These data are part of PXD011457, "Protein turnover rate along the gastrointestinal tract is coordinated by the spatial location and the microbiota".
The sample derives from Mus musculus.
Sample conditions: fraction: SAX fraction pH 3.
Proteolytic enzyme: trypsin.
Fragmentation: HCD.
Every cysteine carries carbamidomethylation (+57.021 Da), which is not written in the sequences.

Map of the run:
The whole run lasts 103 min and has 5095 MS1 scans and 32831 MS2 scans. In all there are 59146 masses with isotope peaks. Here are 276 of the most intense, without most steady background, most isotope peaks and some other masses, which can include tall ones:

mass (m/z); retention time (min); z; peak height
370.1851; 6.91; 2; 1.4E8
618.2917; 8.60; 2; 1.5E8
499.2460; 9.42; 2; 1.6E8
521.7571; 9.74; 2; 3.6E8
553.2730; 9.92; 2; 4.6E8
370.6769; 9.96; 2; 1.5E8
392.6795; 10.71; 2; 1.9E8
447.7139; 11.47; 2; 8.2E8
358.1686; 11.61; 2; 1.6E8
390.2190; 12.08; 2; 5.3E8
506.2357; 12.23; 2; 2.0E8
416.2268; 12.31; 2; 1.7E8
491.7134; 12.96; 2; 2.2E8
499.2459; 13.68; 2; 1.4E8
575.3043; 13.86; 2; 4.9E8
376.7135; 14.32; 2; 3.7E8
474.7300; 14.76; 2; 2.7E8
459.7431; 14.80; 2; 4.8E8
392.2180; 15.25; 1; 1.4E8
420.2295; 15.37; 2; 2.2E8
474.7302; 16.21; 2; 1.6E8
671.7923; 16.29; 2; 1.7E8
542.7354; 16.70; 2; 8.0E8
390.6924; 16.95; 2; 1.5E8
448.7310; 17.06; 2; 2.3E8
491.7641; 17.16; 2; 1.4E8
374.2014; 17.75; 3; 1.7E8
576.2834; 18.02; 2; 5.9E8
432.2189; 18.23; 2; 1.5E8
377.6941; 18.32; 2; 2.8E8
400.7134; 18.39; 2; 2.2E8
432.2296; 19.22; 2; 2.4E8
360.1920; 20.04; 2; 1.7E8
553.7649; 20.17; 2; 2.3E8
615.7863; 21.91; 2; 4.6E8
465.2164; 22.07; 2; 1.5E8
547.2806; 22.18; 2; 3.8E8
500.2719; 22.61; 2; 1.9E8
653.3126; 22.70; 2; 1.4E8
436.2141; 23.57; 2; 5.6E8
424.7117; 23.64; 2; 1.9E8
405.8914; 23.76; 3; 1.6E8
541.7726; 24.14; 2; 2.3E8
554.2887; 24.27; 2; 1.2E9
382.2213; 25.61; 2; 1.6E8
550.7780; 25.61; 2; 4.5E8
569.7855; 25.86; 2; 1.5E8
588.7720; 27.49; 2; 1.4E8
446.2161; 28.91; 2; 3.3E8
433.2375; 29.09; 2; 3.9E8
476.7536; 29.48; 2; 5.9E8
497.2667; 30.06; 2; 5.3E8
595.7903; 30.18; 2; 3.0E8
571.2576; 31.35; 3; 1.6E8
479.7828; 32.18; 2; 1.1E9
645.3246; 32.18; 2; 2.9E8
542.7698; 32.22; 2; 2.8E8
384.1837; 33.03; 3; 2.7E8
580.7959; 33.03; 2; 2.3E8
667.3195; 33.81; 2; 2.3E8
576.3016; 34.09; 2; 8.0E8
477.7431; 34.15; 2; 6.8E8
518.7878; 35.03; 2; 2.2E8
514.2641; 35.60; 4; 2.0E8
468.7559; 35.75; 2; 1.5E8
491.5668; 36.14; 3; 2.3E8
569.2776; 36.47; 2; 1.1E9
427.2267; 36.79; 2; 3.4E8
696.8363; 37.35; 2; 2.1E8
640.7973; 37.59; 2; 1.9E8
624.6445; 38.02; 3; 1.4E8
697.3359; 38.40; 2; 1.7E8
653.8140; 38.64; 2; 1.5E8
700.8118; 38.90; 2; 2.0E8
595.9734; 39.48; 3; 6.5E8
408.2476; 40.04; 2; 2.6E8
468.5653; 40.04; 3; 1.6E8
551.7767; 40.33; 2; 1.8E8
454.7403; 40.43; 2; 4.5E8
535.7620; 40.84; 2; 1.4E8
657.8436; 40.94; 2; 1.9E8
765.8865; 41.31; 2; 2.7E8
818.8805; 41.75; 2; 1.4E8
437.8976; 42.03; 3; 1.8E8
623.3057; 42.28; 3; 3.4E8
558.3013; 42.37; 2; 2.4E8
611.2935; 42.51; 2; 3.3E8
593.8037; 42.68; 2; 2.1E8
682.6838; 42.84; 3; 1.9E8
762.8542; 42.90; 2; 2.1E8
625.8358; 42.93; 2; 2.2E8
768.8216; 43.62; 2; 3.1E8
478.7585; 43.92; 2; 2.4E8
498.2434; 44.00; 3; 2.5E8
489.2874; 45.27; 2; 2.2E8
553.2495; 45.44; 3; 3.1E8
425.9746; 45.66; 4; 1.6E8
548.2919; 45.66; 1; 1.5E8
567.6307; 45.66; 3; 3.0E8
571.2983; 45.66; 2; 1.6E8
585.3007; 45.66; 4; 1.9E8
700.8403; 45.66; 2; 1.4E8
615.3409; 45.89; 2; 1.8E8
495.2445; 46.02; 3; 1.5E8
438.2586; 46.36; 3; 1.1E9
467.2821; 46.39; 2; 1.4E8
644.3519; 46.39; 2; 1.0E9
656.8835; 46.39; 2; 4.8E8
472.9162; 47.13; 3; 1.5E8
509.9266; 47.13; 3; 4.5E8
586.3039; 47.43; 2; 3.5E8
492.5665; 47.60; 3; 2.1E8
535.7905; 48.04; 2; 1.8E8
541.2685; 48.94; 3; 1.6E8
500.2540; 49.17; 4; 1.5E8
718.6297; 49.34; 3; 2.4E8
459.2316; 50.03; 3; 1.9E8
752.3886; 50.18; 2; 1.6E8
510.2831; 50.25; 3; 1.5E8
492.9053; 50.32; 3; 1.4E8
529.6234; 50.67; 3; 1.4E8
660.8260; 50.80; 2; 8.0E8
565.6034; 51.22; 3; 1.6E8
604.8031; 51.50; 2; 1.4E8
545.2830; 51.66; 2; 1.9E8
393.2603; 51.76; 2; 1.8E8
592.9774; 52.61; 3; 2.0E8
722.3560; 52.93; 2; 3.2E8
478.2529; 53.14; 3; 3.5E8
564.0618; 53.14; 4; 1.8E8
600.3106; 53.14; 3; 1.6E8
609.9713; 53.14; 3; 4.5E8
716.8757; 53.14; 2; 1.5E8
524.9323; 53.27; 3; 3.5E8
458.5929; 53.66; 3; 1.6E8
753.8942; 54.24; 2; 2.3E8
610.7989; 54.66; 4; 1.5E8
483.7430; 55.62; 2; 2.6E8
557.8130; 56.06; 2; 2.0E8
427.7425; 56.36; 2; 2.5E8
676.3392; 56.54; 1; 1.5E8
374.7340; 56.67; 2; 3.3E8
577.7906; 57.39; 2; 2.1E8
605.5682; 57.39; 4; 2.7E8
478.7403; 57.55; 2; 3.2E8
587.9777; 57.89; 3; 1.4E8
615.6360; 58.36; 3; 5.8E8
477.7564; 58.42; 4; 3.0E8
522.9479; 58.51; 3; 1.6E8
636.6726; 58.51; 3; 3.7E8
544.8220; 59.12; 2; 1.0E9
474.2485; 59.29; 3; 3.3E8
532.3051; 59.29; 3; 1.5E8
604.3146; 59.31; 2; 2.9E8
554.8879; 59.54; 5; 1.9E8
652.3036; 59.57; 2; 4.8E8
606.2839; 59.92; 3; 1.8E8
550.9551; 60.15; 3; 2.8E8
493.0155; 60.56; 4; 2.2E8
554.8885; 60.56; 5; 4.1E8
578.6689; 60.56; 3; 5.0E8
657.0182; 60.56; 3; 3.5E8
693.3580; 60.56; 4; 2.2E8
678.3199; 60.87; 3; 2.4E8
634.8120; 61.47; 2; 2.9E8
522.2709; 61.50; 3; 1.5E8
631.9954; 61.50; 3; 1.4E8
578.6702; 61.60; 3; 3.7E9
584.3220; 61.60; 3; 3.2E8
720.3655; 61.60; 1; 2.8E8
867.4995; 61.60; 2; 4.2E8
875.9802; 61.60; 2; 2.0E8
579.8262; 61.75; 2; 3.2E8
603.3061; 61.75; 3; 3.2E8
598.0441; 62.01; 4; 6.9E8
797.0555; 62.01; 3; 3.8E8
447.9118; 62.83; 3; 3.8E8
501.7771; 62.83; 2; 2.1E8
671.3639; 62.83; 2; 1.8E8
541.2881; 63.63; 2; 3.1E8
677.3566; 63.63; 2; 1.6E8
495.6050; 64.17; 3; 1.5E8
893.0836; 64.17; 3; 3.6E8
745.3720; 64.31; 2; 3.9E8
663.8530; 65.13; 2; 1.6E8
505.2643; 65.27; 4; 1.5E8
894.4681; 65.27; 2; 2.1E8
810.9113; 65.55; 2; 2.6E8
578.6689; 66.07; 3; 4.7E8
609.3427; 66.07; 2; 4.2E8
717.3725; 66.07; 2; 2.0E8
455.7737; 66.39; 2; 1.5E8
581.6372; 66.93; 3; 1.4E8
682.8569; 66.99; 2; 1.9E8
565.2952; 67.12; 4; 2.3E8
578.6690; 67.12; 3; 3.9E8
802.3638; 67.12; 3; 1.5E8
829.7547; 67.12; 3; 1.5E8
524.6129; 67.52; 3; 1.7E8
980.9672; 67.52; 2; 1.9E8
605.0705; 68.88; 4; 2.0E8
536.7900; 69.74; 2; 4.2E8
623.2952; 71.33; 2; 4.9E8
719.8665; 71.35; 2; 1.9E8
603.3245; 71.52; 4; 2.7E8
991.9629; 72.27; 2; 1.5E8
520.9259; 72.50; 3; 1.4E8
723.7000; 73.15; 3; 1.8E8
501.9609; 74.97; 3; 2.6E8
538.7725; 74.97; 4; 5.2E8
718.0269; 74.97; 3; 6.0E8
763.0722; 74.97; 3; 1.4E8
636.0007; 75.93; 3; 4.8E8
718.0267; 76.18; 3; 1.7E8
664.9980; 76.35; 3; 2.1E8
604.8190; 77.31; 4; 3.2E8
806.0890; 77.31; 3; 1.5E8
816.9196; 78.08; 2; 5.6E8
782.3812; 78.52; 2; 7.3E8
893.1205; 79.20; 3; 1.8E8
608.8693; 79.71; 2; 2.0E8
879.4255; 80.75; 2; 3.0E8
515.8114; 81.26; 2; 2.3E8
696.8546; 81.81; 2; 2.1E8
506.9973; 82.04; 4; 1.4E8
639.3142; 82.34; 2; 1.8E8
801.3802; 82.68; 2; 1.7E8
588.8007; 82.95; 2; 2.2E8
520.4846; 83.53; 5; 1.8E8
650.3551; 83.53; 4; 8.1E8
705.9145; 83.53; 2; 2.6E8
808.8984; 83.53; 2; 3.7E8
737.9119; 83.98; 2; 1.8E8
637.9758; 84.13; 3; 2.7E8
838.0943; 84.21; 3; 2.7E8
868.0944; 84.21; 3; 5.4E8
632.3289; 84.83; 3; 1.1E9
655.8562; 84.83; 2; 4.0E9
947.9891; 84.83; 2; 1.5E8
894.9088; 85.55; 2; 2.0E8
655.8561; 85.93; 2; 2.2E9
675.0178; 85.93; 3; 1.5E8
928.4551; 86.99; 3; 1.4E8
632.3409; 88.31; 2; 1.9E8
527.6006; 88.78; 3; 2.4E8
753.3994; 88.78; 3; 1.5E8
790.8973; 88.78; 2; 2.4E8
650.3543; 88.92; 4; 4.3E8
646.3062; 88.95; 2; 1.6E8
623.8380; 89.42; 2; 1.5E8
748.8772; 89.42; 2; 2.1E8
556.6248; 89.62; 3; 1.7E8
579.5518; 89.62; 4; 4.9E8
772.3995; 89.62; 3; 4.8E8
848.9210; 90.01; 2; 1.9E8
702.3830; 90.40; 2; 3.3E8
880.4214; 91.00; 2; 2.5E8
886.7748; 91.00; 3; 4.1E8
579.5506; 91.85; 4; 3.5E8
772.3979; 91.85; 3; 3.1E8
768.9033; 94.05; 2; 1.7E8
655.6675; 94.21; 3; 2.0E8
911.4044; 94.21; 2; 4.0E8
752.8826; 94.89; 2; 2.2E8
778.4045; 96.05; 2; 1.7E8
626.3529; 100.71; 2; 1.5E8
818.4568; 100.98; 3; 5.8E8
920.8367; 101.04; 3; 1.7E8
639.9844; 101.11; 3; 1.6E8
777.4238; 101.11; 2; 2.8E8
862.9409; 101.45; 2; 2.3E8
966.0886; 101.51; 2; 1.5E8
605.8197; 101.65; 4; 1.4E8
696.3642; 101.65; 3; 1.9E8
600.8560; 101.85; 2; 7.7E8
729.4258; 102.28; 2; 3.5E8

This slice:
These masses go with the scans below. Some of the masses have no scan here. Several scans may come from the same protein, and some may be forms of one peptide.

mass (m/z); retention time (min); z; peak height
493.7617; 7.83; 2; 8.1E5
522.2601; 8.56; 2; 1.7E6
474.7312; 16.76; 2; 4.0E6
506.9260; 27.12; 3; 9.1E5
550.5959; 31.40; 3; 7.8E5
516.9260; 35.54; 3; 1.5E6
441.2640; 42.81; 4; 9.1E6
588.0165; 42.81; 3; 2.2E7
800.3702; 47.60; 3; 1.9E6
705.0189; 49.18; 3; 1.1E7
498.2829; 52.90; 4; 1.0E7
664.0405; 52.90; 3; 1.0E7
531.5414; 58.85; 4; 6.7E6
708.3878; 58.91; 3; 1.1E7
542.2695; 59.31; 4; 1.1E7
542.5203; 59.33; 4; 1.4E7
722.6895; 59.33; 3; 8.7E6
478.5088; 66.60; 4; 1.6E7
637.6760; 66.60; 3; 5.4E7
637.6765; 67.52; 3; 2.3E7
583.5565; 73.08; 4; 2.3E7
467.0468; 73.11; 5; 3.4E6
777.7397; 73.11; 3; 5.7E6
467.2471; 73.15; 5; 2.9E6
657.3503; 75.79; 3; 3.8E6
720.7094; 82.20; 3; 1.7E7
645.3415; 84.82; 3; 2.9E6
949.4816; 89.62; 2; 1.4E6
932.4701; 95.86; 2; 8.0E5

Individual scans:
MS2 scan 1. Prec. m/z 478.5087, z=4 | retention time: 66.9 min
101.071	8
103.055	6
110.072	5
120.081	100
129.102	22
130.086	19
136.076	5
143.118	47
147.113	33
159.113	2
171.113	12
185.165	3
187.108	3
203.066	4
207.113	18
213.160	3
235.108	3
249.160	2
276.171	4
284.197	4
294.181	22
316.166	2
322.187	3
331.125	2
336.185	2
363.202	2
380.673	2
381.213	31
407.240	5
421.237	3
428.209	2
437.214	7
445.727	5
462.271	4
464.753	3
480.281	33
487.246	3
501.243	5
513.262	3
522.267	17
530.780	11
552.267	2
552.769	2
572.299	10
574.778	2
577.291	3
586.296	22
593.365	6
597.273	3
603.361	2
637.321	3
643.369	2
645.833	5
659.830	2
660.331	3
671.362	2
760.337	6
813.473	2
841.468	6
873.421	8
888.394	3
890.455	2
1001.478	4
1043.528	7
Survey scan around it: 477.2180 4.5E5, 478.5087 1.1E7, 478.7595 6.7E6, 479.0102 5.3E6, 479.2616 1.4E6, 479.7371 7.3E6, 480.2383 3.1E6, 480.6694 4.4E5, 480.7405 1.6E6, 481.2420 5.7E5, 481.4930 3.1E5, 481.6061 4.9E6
Assignment: GILYRTHSDQFLVSFK - 99%
Protein: ATP synthase F(1) complex subunit gamma, mitochondrial (Atp5f1c, Q91VR2)
Explained peaks:
ion	m/z
y1+	147.11
y2+	294.18
y3+	381.21
y4+	480.28
y5+	593.37
b2+	171.11
b3+	284.20
b5+	603.36
b7+	841.47
b7++	421.24
b8++	464.75
b9+	1043.53
b9++	522.27
b10++	586.30
b11++	659.83
y1-H2O+	129.10
y1-NH3+	130.09
y2-H2O+	276.17
y3-H2O+	363.20
y4-H2O+	462.27
y11-H2O++	645.83
b9-H2O++	513.26
b10-H2O++	577.29
a2+	143.12
a7+	813.47
internal VS-CO	159.11
internal LV-CO	185.17
internal VS	187.11
internal SD	203.07
internal SF-CO	207.11
internal LV	213.16
internal SF	235.11
internal SDQ	331.13
immonium Q	101.07
immonium H	110.07
immonium F	120.08
immonium Y	136.08
b11++ isotope	660.33

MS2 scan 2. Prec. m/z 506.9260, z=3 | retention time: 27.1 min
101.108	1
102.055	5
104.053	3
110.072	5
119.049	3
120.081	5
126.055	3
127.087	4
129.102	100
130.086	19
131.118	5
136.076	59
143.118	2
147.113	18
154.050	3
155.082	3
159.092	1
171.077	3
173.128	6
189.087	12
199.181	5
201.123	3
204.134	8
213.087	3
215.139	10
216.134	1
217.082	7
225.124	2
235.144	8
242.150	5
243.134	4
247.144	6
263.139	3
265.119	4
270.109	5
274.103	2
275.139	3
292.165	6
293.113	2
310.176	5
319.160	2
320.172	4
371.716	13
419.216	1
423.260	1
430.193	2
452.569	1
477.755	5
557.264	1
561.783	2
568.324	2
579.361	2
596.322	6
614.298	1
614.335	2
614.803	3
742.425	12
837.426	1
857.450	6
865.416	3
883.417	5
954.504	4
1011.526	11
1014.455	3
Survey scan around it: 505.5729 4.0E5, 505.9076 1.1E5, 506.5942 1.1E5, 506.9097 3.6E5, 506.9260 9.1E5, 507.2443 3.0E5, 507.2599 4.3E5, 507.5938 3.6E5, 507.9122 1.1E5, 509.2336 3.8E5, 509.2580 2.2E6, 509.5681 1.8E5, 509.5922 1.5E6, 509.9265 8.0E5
Assignment: YKSEGPDYRLYK - 99%
Protein: a variant or close relative of Pleckstrin homology domain containing, family A member 5 (Plekha5, E9Q6H8)
Explained peaks:
ion	m/z
y1+	147.11
y2+	310.18
y3+	423.26
y4+	579.36
y5+	742.43
y5++	371.72
y6+	857.45
y7+	954.50
y7++	477.76
y8+	1011.53
y10++	614.30
y11+++	452.57
b2+	292.17
y1-H2O+	129.10
y1-NH3+	130.09
y9-H2O++	561.78
b2-NH3+	275.14
internal GPD	270.11
internal SEG	274.10
internal YRLY	596.32
immonium K	101.11
immonium E	102.06
immonium Y	136.08

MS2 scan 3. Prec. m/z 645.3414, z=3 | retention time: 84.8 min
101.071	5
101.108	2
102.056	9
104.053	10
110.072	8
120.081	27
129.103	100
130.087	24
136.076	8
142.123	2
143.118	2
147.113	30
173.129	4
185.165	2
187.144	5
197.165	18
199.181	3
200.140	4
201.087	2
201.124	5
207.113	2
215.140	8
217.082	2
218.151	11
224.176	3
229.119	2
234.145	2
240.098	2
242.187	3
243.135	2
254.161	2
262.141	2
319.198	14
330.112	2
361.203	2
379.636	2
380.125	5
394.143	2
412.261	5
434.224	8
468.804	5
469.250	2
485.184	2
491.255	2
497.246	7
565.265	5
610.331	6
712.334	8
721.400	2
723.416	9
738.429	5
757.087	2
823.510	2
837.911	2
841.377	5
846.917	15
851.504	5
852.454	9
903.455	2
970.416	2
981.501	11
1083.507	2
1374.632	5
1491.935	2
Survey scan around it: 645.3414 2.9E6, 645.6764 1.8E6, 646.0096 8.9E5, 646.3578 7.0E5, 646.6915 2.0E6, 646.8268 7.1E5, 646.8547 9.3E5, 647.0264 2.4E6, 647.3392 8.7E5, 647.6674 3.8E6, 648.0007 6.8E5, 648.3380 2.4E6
Assignment: KIPRNELLEEFMDTAK - 99%
Protein: Small ribosomal subunit protein mS39 (Ptcd3, Q14C51)
Explained peaks:
ion	m/z
y1+	147.11
y2+	218.15
y3+	319.20
y4+	434.22
y5+	565.27
y6+	712.33
y7+	841.38
y8+	970.42
y9+	1083.51
y14++	846.92
y15++	903.46
b2+	242.19
b6+	738.43
b7+	851.50
y1-H2O+	129.10
y1-NH3+	130.09
y2-H2O+	200.14
y2-NH3+	201.12
y14-H2O++	837.91
b2-H2O+	224.18
b6-NH3+	721.40
b6-NH3++	361.20
a1+	101.11
a7+	823.51
internal EL-CO	215.14
internal DT	217.08
internal EL	243.14
internal PR	254.16
internal FMD	394.14
internal PRNE	497.25
internal PRNEL	610.33
internal PRNELL	723.42
immonium E	102.06
immonium M	104.05
immonium F	120.08

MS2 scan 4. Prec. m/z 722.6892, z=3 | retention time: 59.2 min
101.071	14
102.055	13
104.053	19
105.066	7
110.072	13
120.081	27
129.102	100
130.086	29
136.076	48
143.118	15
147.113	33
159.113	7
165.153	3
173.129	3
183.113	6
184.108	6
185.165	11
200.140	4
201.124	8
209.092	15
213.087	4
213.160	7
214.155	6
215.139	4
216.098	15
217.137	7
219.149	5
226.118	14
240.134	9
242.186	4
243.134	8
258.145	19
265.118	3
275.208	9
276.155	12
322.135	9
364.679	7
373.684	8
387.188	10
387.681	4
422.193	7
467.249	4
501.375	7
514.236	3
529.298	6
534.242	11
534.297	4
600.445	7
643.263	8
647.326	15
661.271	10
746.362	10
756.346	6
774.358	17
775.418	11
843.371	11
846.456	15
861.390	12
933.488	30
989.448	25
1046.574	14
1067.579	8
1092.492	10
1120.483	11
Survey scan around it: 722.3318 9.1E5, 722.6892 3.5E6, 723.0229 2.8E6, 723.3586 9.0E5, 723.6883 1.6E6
Assignment: ECRQSLSQMLSAKLEEEK - 99%
Protein: Coatomer subunit beta (Copb1, Q9JIF7)
Explained peaks:
ion	m/z
y1+	147.11
y2+	276.16
y4+	534.24
y5+	647.33
y6+	775.42
y7+	846.46
y8+	933.49
y8++	467.25
y9+	1046.57
b5+	661.27
b6+	774.36
b6++	387.68
b7+	861.39
b8+	989.45
b9+	1120.48
y1-H2O+	129.10
y1-NH3+	130.09
y2-H2O+	258.15
y3-H2O+	387.19
b5-H2O+	643.26
b5-H2O++	322.14
b6-H2O+	756.35
b7-H2O+	843.37
b7-H2O++	422.19
a1+	102.06
a6+	746.36
a9+	1092.49
internal SL-CO	173.13
internal SL-H2O	183.11
internal AK	200.14
internal SL	201.12
internal LE-CO	215.14
internal QS	216.10
internal KL	242.19
internal LE	243.13
immonium Q	101.07
immonium M	104.05

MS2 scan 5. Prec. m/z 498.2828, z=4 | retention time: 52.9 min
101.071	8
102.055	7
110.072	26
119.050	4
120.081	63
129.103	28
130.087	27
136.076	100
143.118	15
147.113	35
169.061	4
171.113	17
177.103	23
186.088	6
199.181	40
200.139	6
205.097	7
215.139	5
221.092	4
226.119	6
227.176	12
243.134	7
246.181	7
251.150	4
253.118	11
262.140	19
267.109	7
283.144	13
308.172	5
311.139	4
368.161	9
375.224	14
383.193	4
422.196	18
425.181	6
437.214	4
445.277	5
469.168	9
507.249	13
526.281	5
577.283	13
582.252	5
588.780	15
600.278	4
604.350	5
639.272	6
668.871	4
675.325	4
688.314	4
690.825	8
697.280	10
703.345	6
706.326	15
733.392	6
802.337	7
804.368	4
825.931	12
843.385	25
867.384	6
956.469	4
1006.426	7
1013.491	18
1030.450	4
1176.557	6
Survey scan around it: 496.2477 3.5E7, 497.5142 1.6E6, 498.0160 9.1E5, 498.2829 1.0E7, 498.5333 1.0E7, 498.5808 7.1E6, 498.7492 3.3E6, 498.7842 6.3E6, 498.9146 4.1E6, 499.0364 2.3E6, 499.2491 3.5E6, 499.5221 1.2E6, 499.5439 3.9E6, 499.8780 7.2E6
Assignment: LLLGQEEGLRHGLEAQVK - 90%
Protein: Cingulin (Cgn, P59242)
Explained peaks:
ion	m/z
y1+	147.11
y2+	246.18
y4+	445.28
y11++	604.35
y12++	668.87
y13++	733.39
y15++	825.93
b2+	227.18
y1-H2O+	129.10
y1-NH3+	130.09
a2+	199.18
internal HGL	308.17
internal HGLE	437.21
immonium Q	101.07
immonium E	102.06
immonium H	110.07
Another precursor seems to contribute: LGFYGLHESDLDK (3+, m/z 498.58): b2+ 171.11, y2+ 262.14, y3+ 375.22, y5+ 577.28, y6+ 706.33, y7+ 843.39, y8+ 956.47, y9+ 1013.49, y10+ 1176.56

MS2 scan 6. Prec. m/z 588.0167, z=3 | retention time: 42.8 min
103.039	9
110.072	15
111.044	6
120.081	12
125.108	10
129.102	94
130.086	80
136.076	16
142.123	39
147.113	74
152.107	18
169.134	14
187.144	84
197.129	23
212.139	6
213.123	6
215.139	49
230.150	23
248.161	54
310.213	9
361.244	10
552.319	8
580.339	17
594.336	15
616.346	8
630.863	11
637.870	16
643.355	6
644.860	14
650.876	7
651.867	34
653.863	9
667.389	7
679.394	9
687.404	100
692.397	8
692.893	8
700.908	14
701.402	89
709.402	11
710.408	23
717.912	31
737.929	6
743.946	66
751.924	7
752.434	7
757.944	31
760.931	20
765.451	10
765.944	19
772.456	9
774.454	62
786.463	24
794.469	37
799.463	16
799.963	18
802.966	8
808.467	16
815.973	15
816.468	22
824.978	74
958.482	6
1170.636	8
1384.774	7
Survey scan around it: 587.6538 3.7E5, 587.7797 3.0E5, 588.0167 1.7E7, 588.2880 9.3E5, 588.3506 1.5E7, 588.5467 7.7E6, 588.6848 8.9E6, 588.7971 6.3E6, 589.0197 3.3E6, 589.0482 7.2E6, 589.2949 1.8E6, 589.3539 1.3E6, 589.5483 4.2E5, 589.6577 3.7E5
Assignment: LTLTFNRTRQAVITK - 99%
Protein: ATP synthase F(1) complex subunit gamma, mitochondrial (Atp5f1c, Q91VR2)
Explained peaks:
ion	m/z
y1+	147.11
y2+	248.16
y3+	361.24
y11++	667.39
y12++	717.91
y13++	774.45
y14++	824.98
b2+	215.14
b9++	552.32
b10++	616.35
b11++	651.87
b12++	701.40
b13++	757.94
b14++	808.47
y1-H2O+	129.10
y1-NH3+	130.09
y2-H2O+	230.15
y12-NH3++	709.40
y13-H2O++	765.45
y13-NH3++	765.94
y14-H2O++	815.97
y14-NH3++	816.47
b2-H2O+	197.13
b3-H2O+	310.21
b11-NH3++	643.36
b12-NH3+	1384.77
b12-H2O++	692.40
b12-NH3++	692.89
b14-H2O++	799.46
a2+	187.14
immonium F	120.08
b14-H2O++ isotope	799.96

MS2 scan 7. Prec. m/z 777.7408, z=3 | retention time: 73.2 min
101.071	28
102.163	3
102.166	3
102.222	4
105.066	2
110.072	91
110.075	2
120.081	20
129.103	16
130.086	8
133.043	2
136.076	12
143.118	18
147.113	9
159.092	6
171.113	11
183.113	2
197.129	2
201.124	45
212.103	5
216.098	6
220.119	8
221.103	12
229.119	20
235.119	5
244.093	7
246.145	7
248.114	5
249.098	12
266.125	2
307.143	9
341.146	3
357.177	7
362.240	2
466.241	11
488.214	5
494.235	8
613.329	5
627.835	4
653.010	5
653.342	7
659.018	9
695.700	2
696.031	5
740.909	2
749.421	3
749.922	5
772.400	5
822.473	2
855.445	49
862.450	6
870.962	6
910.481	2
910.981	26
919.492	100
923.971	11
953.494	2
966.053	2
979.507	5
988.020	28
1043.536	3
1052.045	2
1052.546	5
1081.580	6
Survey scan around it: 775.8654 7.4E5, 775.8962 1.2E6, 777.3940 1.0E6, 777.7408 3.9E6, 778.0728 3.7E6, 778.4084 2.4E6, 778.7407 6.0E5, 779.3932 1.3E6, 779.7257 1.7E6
Assignment: DLQHPNEFIRGSTLRFLCK - 90%
Protein: Coatomer subunit beta (Copb1, Q9JIF7)
Explained peaks:
ion	m/z
y1+	147.11
y2+	307.14
y9+	1081.58
y12++	749.42
y14++	870.96
y15++	919.49
y16++	988.02
y16+++	659.02
y17++	1052.05
b2+	229.12
b3+	357.18
b4+	494.24
y1-H2O+	129.10
y1-NH3+	130.09
y12-NH3++	740.91
y14-NH3++	862.45
y15-H2O++	910.48
y15-NH3++	910.98
y16-NH3++	979.51
y17-NH3++	1043.54
a2+	201.12
a4+	466.24
internal PN	212.10
internal NE-CO	216.10
internal HP	235.12
internal NE	244.09
internal QH	266.13
internal PNE	341.15
internal PNEF	488.21
immonium Q	101.07
immonium H	110.07
immonium F	120.08
immonium C(cam)	133.04
y17++ isotope	1052.55

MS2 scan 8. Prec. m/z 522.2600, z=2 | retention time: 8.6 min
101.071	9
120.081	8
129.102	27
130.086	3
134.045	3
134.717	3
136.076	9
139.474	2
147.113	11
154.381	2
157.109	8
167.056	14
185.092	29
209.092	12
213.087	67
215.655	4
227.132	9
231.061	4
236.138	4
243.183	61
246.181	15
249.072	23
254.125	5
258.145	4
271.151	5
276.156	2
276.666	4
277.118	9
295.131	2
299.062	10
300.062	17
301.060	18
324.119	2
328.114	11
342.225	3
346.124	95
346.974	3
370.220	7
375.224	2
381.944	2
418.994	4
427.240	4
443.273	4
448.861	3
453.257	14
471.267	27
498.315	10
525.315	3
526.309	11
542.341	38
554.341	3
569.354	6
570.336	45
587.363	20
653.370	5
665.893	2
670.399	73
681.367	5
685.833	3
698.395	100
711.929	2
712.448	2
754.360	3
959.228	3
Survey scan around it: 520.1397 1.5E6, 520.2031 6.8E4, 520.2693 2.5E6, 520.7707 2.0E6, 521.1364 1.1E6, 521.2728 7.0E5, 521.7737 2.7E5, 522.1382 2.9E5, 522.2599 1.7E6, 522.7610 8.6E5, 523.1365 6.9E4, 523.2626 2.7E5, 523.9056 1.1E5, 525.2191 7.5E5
Assignment: RNVTVQPDD - 99%
Protein: Coatomer subunit beta (Copb1, Q9JIF7)
Explained peaks:
ion	m/z
y1+	134.05
y2+	249.07
y3+	346.12
b2+	271.15
b3+	370.22
b4+	471.27
b4++	236.14
b5+	570.34
b6+	698.40
y2-H2O+	231.06
y3-H2O+	328.11
b2-NH3+	254.13
b4-H2O+	453.26
b4-H2O++	227.13
b5-H2O++	276.67
b6-NH3+	681.37
a3+	342.23
a4+	443.27
a5+	542.34
a6+	670.40
immonium Q	101.07

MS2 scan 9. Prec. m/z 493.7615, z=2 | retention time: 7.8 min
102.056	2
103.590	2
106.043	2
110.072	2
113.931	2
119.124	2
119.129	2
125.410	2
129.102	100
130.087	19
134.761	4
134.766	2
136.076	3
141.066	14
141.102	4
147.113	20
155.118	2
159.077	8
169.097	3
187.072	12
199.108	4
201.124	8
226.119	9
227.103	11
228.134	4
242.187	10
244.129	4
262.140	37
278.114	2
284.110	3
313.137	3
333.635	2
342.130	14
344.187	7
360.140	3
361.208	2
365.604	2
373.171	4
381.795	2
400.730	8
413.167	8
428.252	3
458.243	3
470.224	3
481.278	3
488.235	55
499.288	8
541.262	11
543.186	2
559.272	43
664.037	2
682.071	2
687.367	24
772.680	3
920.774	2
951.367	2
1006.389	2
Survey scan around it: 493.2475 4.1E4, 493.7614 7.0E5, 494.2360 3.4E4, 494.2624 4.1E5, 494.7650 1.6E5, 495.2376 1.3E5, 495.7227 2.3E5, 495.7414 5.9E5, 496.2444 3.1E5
Assignment: ADIKAPEDK - 99%
Protein: ATP synthase F(1) complex subunit gamma, mitochondrial (Atp5f1c, Q91VR2)
Explained peaks:
ion	m/z
y1+	147.11
y2+	262.14
y4+	488.24
y5+	559.27
y6+	687.37
y6++	344.19
y7++	400.73
y8++	458.24
b2+	187.07
b4+	428.25
b5+	499.29
y1-H2O+	129.10
y1-NH3+	130.09
y2-H2O+	244.13
y3-H2O+	373.17
y4-H2O+	470.22
y5-H2O+	541.26
b5-H2O+	481.28
a2+	159.08
internal AP-CO	141.10
internal AP	169.10
internal PE-CO	199.11
internal PE	227.10
internal IK	242.19
internal PED	342.13
internal APED	413.17
immonium E	102.06

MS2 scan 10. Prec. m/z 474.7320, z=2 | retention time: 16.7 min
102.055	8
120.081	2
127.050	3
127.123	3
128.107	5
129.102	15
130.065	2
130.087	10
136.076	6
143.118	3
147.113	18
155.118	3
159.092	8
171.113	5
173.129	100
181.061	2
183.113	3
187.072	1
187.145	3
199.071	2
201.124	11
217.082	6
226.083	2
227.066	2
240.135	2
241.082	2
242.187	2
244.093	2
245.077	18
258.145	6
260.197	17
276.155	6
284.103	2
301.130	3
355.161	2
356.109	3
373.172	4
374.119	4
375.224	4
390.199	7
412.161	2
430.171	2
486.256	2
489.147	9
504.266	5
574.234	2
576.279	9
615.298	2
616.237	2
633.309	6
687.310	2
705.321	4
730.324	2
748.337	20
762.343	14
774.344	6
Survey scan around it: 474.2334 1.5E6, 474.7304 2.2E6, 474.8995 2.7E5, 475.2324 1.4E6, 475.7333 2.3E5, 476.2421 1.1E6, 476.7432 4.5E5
Assignment: SLDEEDLK - 99%
Protein: Deoxynucleotidyltransferase terminal-interacting protein 2 (Dnttip2, Q8R2M2)
Explained peaks:
ion	m/z
y1+	147.11
y2+	260.20
y3+	375.22
y4+	504.27
y5+	633.31
y6+	748.34
b2+	201.12
b5+	574.23
y1-H2O+	129.10
y1-NH3+	130.09
y2-H2O+	242.19
y4-H2O+	486.26
y5-H2O+	615.30
y6-H2O+	730.32
b2-H2O+	183.11
a2+	173.13
internal DE-CO	217.08
internal DE-H2O	227.07
internal DE	245.08
internal DEE-H2O	356.11
internal DEE	374.12
internal DEED	489.15
immonium E	102.06

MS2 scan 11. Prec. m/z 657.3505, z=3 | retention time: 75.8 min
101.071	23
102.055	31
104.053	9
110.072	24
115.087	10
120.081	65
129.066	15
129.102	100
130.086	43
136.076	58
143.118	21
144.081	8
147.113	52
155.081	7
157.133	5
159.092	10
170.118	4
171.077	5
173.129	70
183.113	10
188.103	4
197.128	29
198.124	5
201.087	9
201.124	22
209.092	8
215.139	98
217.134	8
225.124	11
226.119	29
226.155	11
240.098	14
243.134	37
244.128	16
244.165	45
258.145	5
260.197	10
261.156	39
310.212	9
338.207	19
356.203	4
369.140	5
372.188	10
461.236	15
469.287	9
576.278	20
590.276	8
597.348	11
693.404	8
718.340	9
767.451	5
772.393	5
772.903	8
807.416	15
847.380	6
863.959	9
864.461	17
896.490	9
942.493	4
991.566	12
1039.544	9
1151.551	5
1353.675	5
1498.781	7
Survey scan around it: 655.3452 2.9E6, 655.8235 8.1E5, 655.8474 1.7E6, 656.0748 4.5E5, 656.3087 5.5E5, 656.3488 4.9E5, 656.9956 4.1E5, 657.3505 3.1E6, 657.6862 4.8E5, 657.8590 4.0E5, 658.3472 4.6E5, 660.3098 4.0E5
Assignment: ELLAQRLQGLEQEAENK isolated at M+1 - 99%
Protein: Cingulin (Cgn, P59242)
Explained peaks:
ion	m/z
y1+	147.11
y2+	261.16
y4+	461.24
y5+	590.28
y6+	718.34
y7+	847.38
y14++	807.42
y15++	863.96
b2+	243.13
y1-H2O+	129.10
y1-NH3+	130.09
y2-NH3+	244.13
y3-H2O+	372.19
b2-H2O+	225.12
b3-H2O+	338.21
b6-H2O+	693.40
b9-H2O+	991.57
a1+	102.06
a2+	215.14
internal AQR	356.20
internal LAQR	469.29
immonium Q	101.07
y15++ isotope	864.46

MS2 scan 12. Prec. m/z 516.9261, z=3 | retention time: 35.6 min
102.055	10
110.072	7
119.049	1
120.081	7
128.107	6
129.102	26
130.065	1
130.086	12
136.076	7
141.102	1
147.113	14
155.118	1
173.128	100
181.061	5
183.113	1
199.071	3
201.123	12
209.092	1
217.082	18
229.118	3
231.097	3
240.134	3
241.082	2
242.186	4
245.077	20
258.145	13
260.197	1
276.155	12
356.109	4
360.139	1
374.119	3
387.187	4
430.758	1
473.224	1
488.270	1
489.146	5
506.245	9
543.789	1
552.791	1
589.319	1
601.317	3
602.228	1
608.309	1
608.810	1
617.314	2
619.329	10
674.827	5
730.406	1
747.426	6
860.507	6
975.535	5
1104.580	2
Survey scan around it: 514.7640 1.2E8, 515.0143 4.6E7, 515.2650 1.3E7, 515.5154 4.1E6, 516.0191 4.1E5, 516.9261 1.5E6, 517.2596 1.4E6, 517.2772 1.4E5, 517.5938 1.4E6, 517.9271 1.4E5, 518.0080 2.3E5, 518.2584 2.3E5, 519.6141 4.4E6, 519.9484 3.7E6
Relative to scan 10, this peptide measures about 600.31 Da heavier. The peaks in common include that scan's b2+ and y1+. Shifted by that mass: that scan's y2+ to 860.51 (y7+ here), y3+ to 975.54 (y8+ here), y4+ to 1104.58 (y9+ here).
Assignment: SLDEEDLKITEEK - 99%
Protein: Deoxynucleotidyltransferase terminal-interacting protein 2 (Dnttip2, Q8R2M2)
Explained peaks:
ion	m/z
y1+	147.11
y2+	276.16
y4+	506.25
y5+	619.33
y6+	747.43
y7+	860.51
y7++	430.76
y8+	975.54
y8++	488.27
y9+	1104.58
y9++	552.79
y10++	617.31
y11++	674.83
b2+	201.12
y1-H2O+	129.10
y1-NH3+	130.09
y2-H2O+	258.15
y3-H2O+	387.19
y5-H2O+	601.32
y9-H2O++	543.79
y10-H2O++	608.31
b2-H2O+	183.11
a2+	173.13
internal DE-CO	217.08
internal LD	229.12
internal TE	231.10
internal LK	242.19
internal DE	245.08
internal DEE-H2O	356.11
internal TEE	360.14
internal DEE	374.12
internal ITEE	473.22
internal DEED	489.15
immonium E	102.06
y10-H2O++ isotope	608.81

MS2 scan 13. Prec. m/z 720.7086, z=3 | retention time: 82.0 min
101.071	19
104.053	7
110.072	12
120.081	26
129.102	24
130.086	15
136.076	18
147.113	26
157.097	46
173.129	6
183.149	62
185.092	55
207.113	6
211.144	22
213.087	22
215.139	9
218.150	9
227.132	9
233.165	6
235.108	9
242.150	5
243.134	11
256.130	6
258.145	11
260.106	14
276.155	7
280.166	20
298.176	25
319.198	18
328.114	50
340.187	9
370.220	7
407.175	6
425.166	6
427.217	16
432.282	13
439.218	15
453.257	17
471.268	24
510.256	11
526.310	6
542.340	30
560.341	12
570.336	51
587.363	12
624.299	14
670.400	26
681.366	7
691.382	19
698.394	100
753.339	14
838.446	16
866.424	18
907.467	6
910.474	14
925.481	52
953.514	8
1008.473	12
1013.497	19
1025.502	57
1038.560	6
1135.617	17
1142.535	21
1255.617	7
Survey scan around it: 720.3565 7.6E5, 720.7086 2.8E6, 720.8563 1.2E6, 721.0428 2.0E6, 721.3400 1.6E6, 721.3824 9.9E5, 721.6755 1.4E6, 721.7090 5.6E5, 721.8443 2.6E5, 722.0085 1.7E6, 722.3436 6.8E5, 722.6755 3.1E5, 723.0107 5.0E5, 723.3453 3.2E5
Against scan 8, the neutral mass is about 1116.60 Da heavier. Shared peaks include that scan's b3+, b4+, b5+ and b6+.
Assignment: RNVTVQPDDPISFMQLTAK - 99%
Protein: Coatomer subunit beta (Copb1, Q9JIF7)
Explained peaks:
ion	m/z
y1+	147.11
y2+	218.15
y3+	319.20
y4+	432.28
y5+	560.34
y6+	691.38
y7+	838.45
y8+	925.48
y9+	1038.56
y10+	1135.62
b3+	370.22
b4+	471.27
b5+	570.34
b6+	698.39
b8+	910.47
b9+	1025.50
y1-H2O+	129.10
y1-NH3+	130.09
y8-H2O+	907.47
b4-H2O+	453.26
b4-H2O++	227.13
b6-NH3+	681.37
b9-NH3+	1008.47
a5+	542.34
a6+	670.40
internal PI-CO	183.15
internal PD-CO	185.09
internal SF-CO	207.11
internal PI	211.14
internal PD	213.09
internal LT	215.14
internal SF	235.11
internal QL	242.15
internal MQ	260.11
internal PIS-H2O	280.17
internal PIS	298.18
internal PDD	328.11
internal FMQ	407.18
internal PDDP	425.17
immonium Q	101.07
immonium M	104.05
immonium F	120.08

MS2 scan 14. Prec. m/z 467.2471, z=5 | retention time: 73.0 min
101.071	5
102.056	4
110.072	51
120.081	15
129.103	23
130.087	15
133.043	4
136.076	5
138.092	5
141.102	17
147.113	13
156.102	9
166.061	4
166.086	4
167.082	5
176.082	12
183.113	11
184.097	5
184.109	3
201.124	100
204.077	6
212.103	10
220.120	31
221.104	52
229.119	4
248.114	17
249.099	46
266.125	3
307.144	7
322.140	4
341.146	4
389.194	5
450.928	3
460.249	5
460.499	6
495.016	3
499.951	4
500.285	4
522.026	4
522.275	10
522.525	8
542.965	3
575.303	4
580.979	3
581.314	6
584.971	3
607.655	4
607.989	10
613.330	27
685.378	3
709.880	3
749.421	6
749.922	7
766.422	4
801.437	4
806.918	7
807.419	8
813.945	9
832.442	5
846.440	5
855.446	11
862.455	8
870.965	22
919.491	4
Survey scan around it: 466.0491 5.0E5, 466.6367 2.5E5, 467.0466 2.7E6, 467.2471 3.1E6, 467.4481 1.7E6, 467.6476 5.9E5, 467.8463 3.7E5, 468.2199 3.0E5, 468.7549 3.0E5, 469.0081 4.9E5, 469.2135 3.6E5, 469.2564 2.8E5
Assignment: DLQHPNEFIRGSTLRFLCK isolated at M+1 - 90%
Protein: Coatomer subunit beta (Copb1, Q9JIF7)
Explained peaks:
ion	m/z
y1+	147.11
y2+	307.14
y11+++	450.93
y12++	749.42
y12+++	499.95
y13++	813.95
y13+++	542.97
y14++	870.97
y14+++	580.98
y15++	919.49
y15+++	613.33
b2+	229.12
y1-H2O+	129.10
y1-NH3+	130.09
y14-NH3++	862.46
a2+	201.12
internal PN-CO	184.11
internal PN	212.10
internal QH	266.13
internal PNE	341.15
immonium Q	101.07
immonium E	102.06
immonium H	110.07
immonium F	120.08
immonium C(cam)	133.04
y12+++ isotope	500.29
y14+++ isotope	581.31
y12++ isotope	749.92

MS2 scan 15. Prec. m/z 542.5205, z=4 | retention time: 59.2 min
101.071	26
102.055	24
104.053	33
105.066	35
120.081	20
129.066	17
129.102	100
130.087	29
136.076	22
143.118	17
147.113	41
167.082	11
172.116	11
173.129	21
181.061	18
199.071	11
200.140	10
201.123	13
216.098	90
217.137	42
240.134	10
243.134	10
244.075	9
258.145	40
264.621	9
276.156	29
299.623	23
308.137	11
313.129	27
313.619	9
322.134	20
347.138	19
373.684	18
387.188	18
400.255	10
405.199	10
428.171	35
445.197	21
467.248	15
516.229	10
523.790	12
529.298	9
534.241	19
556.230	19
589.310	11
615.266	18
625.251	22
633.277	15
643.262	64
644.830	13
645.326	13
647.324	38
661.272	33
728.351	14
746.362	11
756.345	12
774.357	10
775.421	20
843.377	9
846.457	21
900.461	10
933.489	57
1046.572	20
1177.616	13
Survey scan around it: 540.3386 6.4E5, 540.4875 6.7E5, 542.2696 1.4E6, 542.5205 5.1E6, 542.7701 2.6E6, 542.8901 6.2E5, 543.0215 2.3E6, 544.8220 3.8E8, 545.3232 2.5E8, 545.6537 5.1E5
Assignment: ECRQSLSQMLSAKLEEEK isolated at M+1 - 99%
Protein: Coatomer subunit beta (Copb1, Q9JIF7)
Explained peaks:
ion	m/z
y1+	147.11
y2+	276.16
y3+	405.20
y4+	534.24
y5+	647.32
y6+	775.42
y7+	846.46
y8+	933.49
y8++	467.25
y9+	1046.57
y9++	523.79
y10+	1177.62
y10++	589.31
b5+	661.27
b6+	774.36
y1-H2O+	129.10
y1-NH3+	130.09
y2-H2O+	258.15
y3-H2O+	387.19
y4-H2O+	516.23
y11-NH3++	644.83
b3-H2O+	428.17
b4-H2O+	556.23
b5-H2O+	643.26
b5-H2O++	322.13
b6-H2O+	756.35
b7-H2O+	843.38
a1+	102.06
a5+	633.28
a6+	746.36
internal SL-CO	173.13
internal AK	200.14
internal SL	201.12
internal QS	216.10
internal LE	243.13
internal SQM	347.14
internal LSAK	400.26
internal CRQ	445.20
immonium Q	101.07
immonium M	104.05
y11-NH3++ isotope	645.33

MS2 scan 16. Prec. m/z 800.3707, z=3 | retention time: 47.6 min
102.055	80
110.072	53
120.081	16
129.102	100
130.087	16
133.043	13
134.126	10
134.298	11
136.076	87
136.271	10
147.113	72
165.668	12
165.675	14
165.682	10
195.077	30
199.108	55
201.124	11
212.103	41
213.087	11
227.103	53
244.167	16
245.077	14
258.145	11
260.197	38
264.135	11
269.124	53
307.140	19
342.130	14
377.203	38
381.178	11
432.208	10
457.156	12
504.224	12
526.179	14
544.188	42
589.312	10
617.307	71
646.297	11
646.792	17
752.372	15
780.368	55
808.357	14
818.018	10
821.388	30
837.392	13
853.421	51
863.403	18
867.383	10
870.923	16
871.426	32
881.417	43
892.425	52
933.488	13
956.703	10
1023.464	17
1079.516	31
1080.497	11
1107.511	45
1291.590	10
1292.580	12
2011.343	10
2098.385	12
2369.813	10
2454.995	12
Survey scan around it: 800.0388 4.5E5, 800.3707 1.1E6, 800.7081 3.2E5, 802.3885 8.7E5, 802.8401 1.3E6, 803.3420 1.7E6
Assignment: RSEMLYTPEPNGMASEEVTEK isolated at M+1 - 95%
Protein: Pleckstrin homology domain containing, family A member 5 (Plekha5, E9Q6H8)
Explained peaks:
ion	m/z
y1+	147.11
y3+	377.20
y7+	821.39
y8+	892.43
y9+	1023.46
y10+	1080.50
y12+	1291.59
y12++	646.30
b4+	504.22
b5+	617.31
b6+	780.37
b7+	881.42
b9+	1107.51
y1-H2O+	129.10
y1-NH3+	130.09
y2-H2O+	258.15
b7-H2O+	863.40
b7-H2O++	432.21
a5+	589.31
a6+	752.37
a7+	853.42
a9+	1079.52
internal PNG	269.12
immonium E	102.06
immonium Y	136.08
y12++ isotope	646.79

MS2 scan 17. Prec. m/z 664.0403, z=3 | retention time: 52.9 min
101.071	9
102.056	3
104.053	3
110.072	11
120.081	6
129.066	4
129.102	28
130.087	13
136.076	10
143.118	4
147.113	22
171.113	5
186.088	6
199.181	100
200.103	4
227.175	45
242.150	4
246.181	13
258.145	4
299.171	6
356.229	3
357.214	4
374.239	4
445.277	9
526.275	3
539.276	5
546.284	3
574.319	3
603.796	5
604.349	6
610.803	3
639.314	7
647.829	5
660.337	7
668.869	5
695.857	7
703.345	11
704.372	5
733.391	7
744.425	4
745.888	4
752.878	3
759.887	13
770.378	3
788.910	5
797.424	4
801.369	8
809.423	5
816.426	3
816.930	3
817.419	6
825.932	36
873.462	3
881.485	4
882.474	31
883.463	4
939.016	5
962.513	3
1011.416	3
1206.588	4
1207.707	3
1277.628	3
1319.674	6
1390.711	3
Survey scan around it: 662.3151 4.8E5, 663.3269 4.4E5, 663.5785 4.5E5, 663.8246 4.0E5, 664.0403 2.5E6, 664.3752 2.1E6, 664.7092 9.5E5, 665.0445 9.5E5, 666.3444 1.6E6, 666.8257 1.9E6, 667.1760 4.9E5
Same neutral mass as scan 5, in a different charge state and at about the same time. Recurring here: scan 5's b2+, y1+, y2+, y4+, y11++, y12++, y13++ and y15++.
Assignment: LLLGQEEGLRHGLEAQVK - 99%
Protein: Cingulin (Cgn, P59242)
Explained peaks:
ion	m/z
y1+	147.11
y2+	246.18
y3+	374.24
y4+	445.28
y5+	574.32
y7+	744.43
y8+	881.49
y11++	604.35
y12++	668.87
y13++	733.39
y14++	797.42
y15++	825.93
y16++	882.47
y17++	939.02
b2+	227.18
y1-H2O+	129.10
y1-NH3+	130.09
y3-H2O+	356.23
y3-NH3+	357.21
y14-NH3++	788.91
y15-H2O++	816.93
y15-NH3++	817.42
y16-H2O++	873.46
a2+	199.18
internal LG-CO	143.12
internal LG	171.11
internal GQ	186.09
internal AQ	200.10
internal LGQ	299.17
immonium Q	101.07
immonium E	102.06
immonium H	110.07

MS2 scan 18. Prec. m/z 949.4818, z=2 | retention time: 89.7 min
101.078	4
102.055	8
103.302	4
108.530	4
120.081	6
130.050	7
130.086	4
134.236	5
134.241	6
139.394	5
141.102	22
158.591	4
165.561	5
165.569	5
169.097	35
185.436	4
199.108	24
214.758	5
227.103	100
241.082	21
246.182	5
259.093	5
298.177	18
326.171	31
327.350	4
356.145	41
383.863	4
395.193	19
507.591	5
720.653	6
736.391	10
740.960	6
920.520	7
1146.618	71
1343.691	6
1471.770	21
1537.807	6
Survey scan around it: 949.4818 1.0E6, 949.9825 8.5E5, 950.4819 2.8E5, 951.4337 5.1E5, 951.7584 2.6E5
Assignment: (+42.01)-SEPAPEVPEELFREVK - 90%
Protein: PAX-interacting protein 1 (Paxip1, Q6NZQ4)
Explained peaks:
ion	m/z
y2+	246.18
y7+	920.52
y9+	1146.62
y12+	1471.77
y12++	736.39
b1+	130.05
b2+	259.09
b3+	356.15
y1-NH3+	130.09
b2-H2O+	241.08
a1+	102.06
internal PEV	326.17
internal EPAP	395.19
immonium F	120.08

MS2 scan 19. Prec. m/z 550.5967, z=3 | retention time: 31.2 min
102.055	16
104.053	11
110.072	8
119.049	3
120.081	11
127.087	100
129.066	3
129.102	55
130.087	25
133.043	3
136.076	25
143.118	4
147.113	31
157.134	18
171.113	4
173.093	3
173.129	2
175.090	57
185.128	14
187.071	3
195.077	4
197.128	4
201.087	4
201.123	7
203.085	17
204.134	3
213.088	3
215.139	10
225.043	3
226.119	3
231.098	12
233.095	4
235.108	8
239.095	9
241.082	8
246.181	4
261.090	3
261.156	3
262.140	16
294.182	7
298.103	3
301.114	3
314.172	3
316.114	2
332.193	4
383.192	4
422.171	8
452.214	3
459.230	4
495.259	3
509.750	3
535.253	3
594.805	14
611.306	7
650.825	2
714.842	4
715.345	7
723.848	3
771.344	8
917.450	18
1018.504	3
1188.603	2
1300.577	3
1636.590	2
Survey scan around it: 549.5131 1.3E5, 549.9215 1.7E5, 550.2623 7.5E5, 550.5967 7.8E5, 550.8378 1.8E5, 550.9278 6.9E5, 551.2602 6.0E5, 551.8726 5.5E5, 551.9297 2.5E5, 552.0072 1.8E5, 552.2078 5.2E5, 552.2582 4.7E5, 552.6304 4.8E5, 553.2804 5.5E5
Assignment: AMEEGLTPREICDK isolated at M+1 - 99%
Protein: Methionine--tRNA ligase, cytoplasmic (Mars1, Q68FL6)
Explained peaks:
ion	m/z
y1+	147.11
y2+	262.14
y3+	422.17
y4+	535.25
y7+	917.45
y7++	459.23
y8+	1018.50
y8++	509.75
y10+	1188.60
y10++	594.81
y12++	723.85
b2+	203.09
y1-H2O+	129.10
y1-NH3+	130.09
y12-H2O++	714.84
a2+	175.09
internal EEG-H2O	298.10
internal EEG	316.11
internal PREICD	771.34
immonium E	102.06
immonium M	104.05
immonium C(cam)	133.04
y12-H2O++ isotope	715.35

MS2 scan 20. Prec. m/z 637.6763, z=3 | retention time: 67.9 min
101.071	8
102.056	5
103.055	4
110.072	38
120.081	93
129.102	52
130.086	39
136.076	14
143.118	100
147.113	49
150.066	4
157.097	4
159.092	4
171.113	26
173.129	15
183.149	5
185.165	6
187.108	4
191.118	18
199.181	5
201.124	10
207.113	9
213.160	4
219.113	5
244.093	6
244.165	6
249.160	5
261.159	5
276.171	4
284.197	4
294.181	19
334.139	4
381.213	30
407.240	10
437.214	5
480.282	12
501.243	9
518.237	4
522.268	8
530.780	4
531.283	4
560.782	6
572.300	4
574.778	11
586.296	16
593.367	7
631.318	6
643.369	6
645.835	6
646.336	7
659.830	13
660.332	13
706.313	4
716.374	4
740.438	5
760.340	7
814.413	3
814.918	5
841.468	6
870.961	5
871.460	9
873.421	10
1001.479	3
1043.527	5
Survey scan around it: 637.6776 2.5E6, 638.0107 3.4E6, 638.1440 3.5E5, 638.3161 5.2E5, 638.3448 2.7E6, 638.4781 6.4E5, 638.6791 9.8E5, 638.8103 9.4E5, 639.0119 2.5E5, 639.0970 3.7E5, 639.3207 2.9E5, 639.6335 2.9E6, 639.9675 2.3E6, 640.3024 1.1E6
Same neutral mass as scan 1, at another charge. Shared peaks include that scan's b9++, b10++, b11++, y1+, y2+, y3+, y4+ and y5+.
Assignment: GILYRTHSDQFLVSFK - 99%
Protein: ATP synthase F(1) complex subunit gamma, mitochondrial (Atp5f1c, Q91VR2)
Explained peaks:
ion	m/z
y1+	147.11
y2+	294.18
y3+	381.21
y4+	480.28
y5+	593.37
y6+	740.44
y13++	814.41
y14++	870.96
b2+	171.11
b3+	284.20
b7+	841.47
b9+	1043.53
b9++	522.27
b10++	586.30
b11++	659.83
b12++	716.37
y1-H2O+	129.10
y1-NH3+	130.09
y2-H2O+	276.17
a2+	143.12
internal LV-CO	185.17
internal VS	187.11
internal LV	213.16
internal DQ	244.09
internal FL	261.16
immonium Q	101.07
immonium H	110.07
immonium F	120.08
immonium Y	136.08
b11++ isotope	660.33
y13++ isotope	814.92
y14++ isotope	871.46

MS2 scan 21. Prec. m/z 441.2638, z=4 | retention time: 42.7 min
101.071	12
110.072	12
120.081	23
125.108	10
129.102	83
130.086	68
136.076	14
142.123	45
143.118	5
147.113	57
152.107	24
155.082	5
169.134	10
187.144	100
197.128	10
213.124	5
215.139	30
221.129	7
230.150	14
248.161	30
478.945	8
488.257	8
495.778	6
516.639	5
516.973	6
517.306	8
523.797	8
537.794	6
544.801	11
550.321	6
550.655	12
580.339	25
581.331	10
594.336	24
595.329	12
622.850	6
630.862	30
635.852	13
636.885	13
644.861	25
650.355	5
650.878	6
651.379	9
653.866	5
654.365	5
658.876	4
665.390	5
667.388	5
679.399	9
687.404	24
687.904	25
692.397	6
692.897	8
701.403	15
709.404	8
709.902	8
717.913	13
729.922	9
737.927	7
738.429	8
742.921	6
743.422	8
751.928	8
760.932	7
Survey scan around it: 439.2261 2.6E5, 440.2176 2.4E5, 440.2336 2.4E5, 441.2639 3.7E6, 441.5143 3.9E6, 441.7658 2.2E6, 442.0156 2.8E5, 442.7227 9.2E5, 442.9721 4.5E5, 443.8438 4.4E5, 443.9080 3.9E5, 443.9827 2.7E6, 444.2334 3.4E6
The same neutral mass as scan 6, in a different charge state and at about the same time. Shared peaks include that scan's b2+, b12++, y1+, y2+, y11++ and y12++.
Assignment: LTLTFNRTRQAVITK - 99%
Protein: ATP synthase F(1) complex subunit gamma, mitochondrial (Atp5f1c, Q91VR2)
Explained peaks:
ion	m/z
y1+	147.11
y2+	248.16
y11++	667.39
y12++	717.91
y12+++	478.95
y13+++	516.64
y14+++	550.32
b2+	215.14
b12++	701.40
y1-H2O+	129.10
y1-NH3+	130.09
y2-H2O+	230.15
y11-NH3++	658.88
y12-NH3++	709.40
b2-H2O+	197.13
b12-H2O++	692.40
a2+	187.14
immonium Q	101.07
immonium F	120.08
y13+++ isotope	516.97
y13+++ 2nd isotope	517.31
b12-H2O++ isotope	692.90
y12-NH3++ isotope	709.90

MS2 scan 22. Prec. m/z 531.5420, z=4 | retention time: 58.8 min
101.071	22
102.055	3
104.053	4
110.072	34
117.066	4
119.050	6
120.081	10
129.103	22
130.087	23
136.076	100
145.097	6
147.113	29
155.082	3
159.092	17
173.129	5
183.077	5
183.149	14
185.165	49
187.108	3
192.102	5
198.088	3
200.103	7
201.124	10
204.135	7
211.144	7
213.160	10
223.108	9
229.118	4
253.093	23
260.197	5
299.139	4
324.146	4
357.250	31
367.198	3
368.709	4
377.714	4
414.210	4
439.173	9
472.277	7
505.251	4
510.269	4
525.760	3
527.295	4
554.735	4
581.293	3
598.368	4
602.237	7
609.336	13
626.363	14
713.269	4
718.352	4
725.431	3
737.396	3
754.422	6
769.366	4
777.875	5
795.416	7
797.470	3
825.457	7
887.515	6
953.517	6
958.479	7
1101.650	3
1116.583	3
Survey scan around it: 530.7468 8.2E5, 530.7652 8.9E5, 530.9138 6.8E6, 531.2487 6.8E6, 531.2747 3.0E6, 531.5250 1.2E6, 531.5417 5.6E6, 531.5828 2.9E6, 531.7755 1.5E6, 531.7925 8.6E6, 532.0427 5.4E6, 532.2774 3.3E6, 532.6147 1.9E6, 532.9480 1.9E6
Assignment: LVQERLVQAQYWHDPIK - 99%
Protein: Palmitoyl-protein thioesterase 1 (Ppt1, O88531)
Explained peaks:
ion	m/z
y1+	147.11
y2+	260.20
y3+	357.25
y4+	472.28
y5+	609.34
y6+	795.42
y7+	958.48
b2+	213.16
b5+	626.36
y1-H2O+	129.10
y1-NH3+	130.09
a2+	185.17
a5+	598.37
internal PI-CO	183.15
internal QA	200.10
internal PI	211.14
internal HD	253.09
internal WH	324.15
internal QER	414.21
internal WHD	439.17
internal QERL	527.30
internal YWHD	602.24
immonium Q	101.07
immonium E	102.06
immonium H	110.07
immonium Y	136.08
immonium W	159.09

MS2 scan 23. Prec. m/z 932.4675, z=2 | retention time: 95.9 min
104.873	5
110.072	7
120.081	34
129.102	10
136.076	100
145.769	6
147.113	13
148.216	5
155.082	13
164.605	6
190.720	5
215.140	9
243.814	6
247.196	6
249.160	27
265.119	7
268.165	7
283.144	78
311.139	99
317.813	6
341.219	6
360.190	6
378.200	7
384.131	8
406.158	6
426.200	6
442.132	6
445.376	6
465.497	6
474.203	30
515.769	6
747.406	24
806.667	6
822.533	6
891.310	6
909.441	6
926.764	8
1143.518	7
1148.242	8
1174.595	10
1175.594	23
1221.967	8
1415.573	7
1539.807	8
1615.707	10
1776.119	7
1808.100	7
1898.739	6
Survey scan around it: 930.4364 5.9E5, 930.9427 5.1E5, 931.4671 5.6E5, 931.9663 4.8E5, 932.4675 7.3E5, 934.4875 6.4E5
Assignment: YFYITPGICPSLATMK isolated at M+2 - 70%; anything else - 30%
Protein: PAX-interacting protein 1 (Paxip1, Q6NZQ4), if the peptide is right
Explained peaks:
ion	m/z
y1+	147.11
y7+	747.41
y11+	1174.60
b2+	311.14
b3+	474.20
y1-H2O+	129.10
a2+	283.14
internal PG	155.08
internal IT	215.14
internal PGI	268.17
internal YIT-H2O	360.19
internal YIT	378.20
immonium F	120.08
immonium Y	136.08
y11+ isotope	1175.59

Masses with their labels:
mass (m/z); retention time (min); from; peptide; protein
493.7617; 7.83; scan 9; ADIKAPEDK; Atp5f1c
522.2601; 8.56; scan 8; RNVTVQPDD; Copb1
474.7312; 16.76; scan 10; SLDEEDLK; Dnttip2
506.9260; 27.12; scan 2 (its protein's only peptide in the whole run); YKSEGPDYRLYK; a variant or close relative of Plekha5 (rests on one peptide)
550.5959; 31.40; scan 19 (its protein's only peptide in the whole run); AMEEGLTPREICDK isolated at M+1; Mars1 (rests on one peptide)
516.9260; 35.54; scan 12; SLDEEDLKITEEK; Dnttip2
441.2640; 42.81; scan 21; LTLTFNRTRQAVITK; Atp5f1c
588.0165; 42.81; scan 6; LTLTFNRTRQAVITK; Atp5f1c
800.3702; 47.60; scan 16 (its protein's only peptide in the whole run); RSEMLYTPEPNGMASEEVTEK isolated at M+1; Plekha5 (rests on one peptide)
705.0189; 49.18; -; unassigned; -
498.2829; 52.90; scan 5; LLLGQEEGLRHGLEAQVK; Cgn
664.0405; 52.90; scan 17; LLLGQEEGLRHGLEAQVK; Cgn
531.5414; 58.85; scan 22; LVQERLVQAQYWHDPIK; Ppt1
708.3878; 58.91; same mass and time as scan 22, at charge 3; LVQERLVQAQYWHDPIK; Ppt1
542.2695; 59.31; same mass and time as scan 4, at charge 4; ECRQSLSQMLSAKLEEEK; Copb1
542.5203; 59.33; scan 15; ECRQSLSQMLSAKLEEEK isolated at M+1; Copb1
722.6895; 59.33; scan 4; ECRQSLSQMLSAKLEEEK; Copb1
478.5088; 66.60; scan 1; GILYRTHSDQFLVSFK; Atp5f1c
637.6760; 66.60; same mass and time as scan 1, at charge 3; GILYRTHSDQFLVSFK; Atp5f1c
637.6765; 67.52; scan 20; GILYRTHSDQFLVSFK; Atp5f1c
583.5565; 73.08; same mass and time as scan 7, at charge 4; DLQHPNEFIRGSTLRFLCK; Copb1
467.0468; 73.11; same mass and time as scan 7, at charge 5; DLQHPNEFIRGSTLRFLCK; Copb1
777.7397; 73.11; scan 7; DLQHPNEFIRGSTLRFLCK; Copb1
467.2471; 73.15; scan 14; DLQHPNEFIRGSTLRFLCK isolated at M+1; Copb1
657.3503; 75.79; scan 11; ELLAQRLQGLEQEAENK isolated at M+1; Cgn
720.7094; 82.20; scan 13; RNVTVQPDDPISFMQLTAK; Copb1
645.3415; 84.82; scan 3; KIPRNELLEEFMDTAK; Ptcd3
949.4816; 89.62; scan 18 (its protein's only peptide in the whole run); (+42.01)-SEPAPEVPEELFREVK; Paxip1 (rests on one peptide)
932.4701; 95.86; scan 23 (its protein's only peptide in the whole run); YFYITPGICPSLATMK isolated at M+2 (uncertain); Paxip1, if the peptide is right (rests on one peptide)

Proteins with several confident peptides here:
- Scans 1, 6, 9, 20 and 21: 3 peptides of ATP synthase F(1) complex subunit gamma, mitochondrial (Atp5f1c, Q91VR2). These scans cover residues 80-88, 139-154 and 271-285 of its 298 residues.
- Scans 2 and 16: 2 peptides of Pleckstrin homology domain containing, family A member 5 (Plekha5, E9Q6H8) or of its close relatives.
- Scans 4, 7, 8, 13, 14 and 15: 4 peptides of Coatomer subunit beta (Copb1, Q9JIF7). These scans cover residues 108-126, 634-651 and 661-679 of its 953 residues.
- Scans 5, 11 and 17: 2 peptides of Cingulin (Cgn, P59242). These scans cover residues 417-434 and 925-941 of its 1191 residues.
- Scans 10 and 12: 2 peptides of Deoxynucleotidyltransferase terminal-interacting protein 2 (Dnttip2, Q8R2M2). These scans cover residues 300-312 of its 758 residues.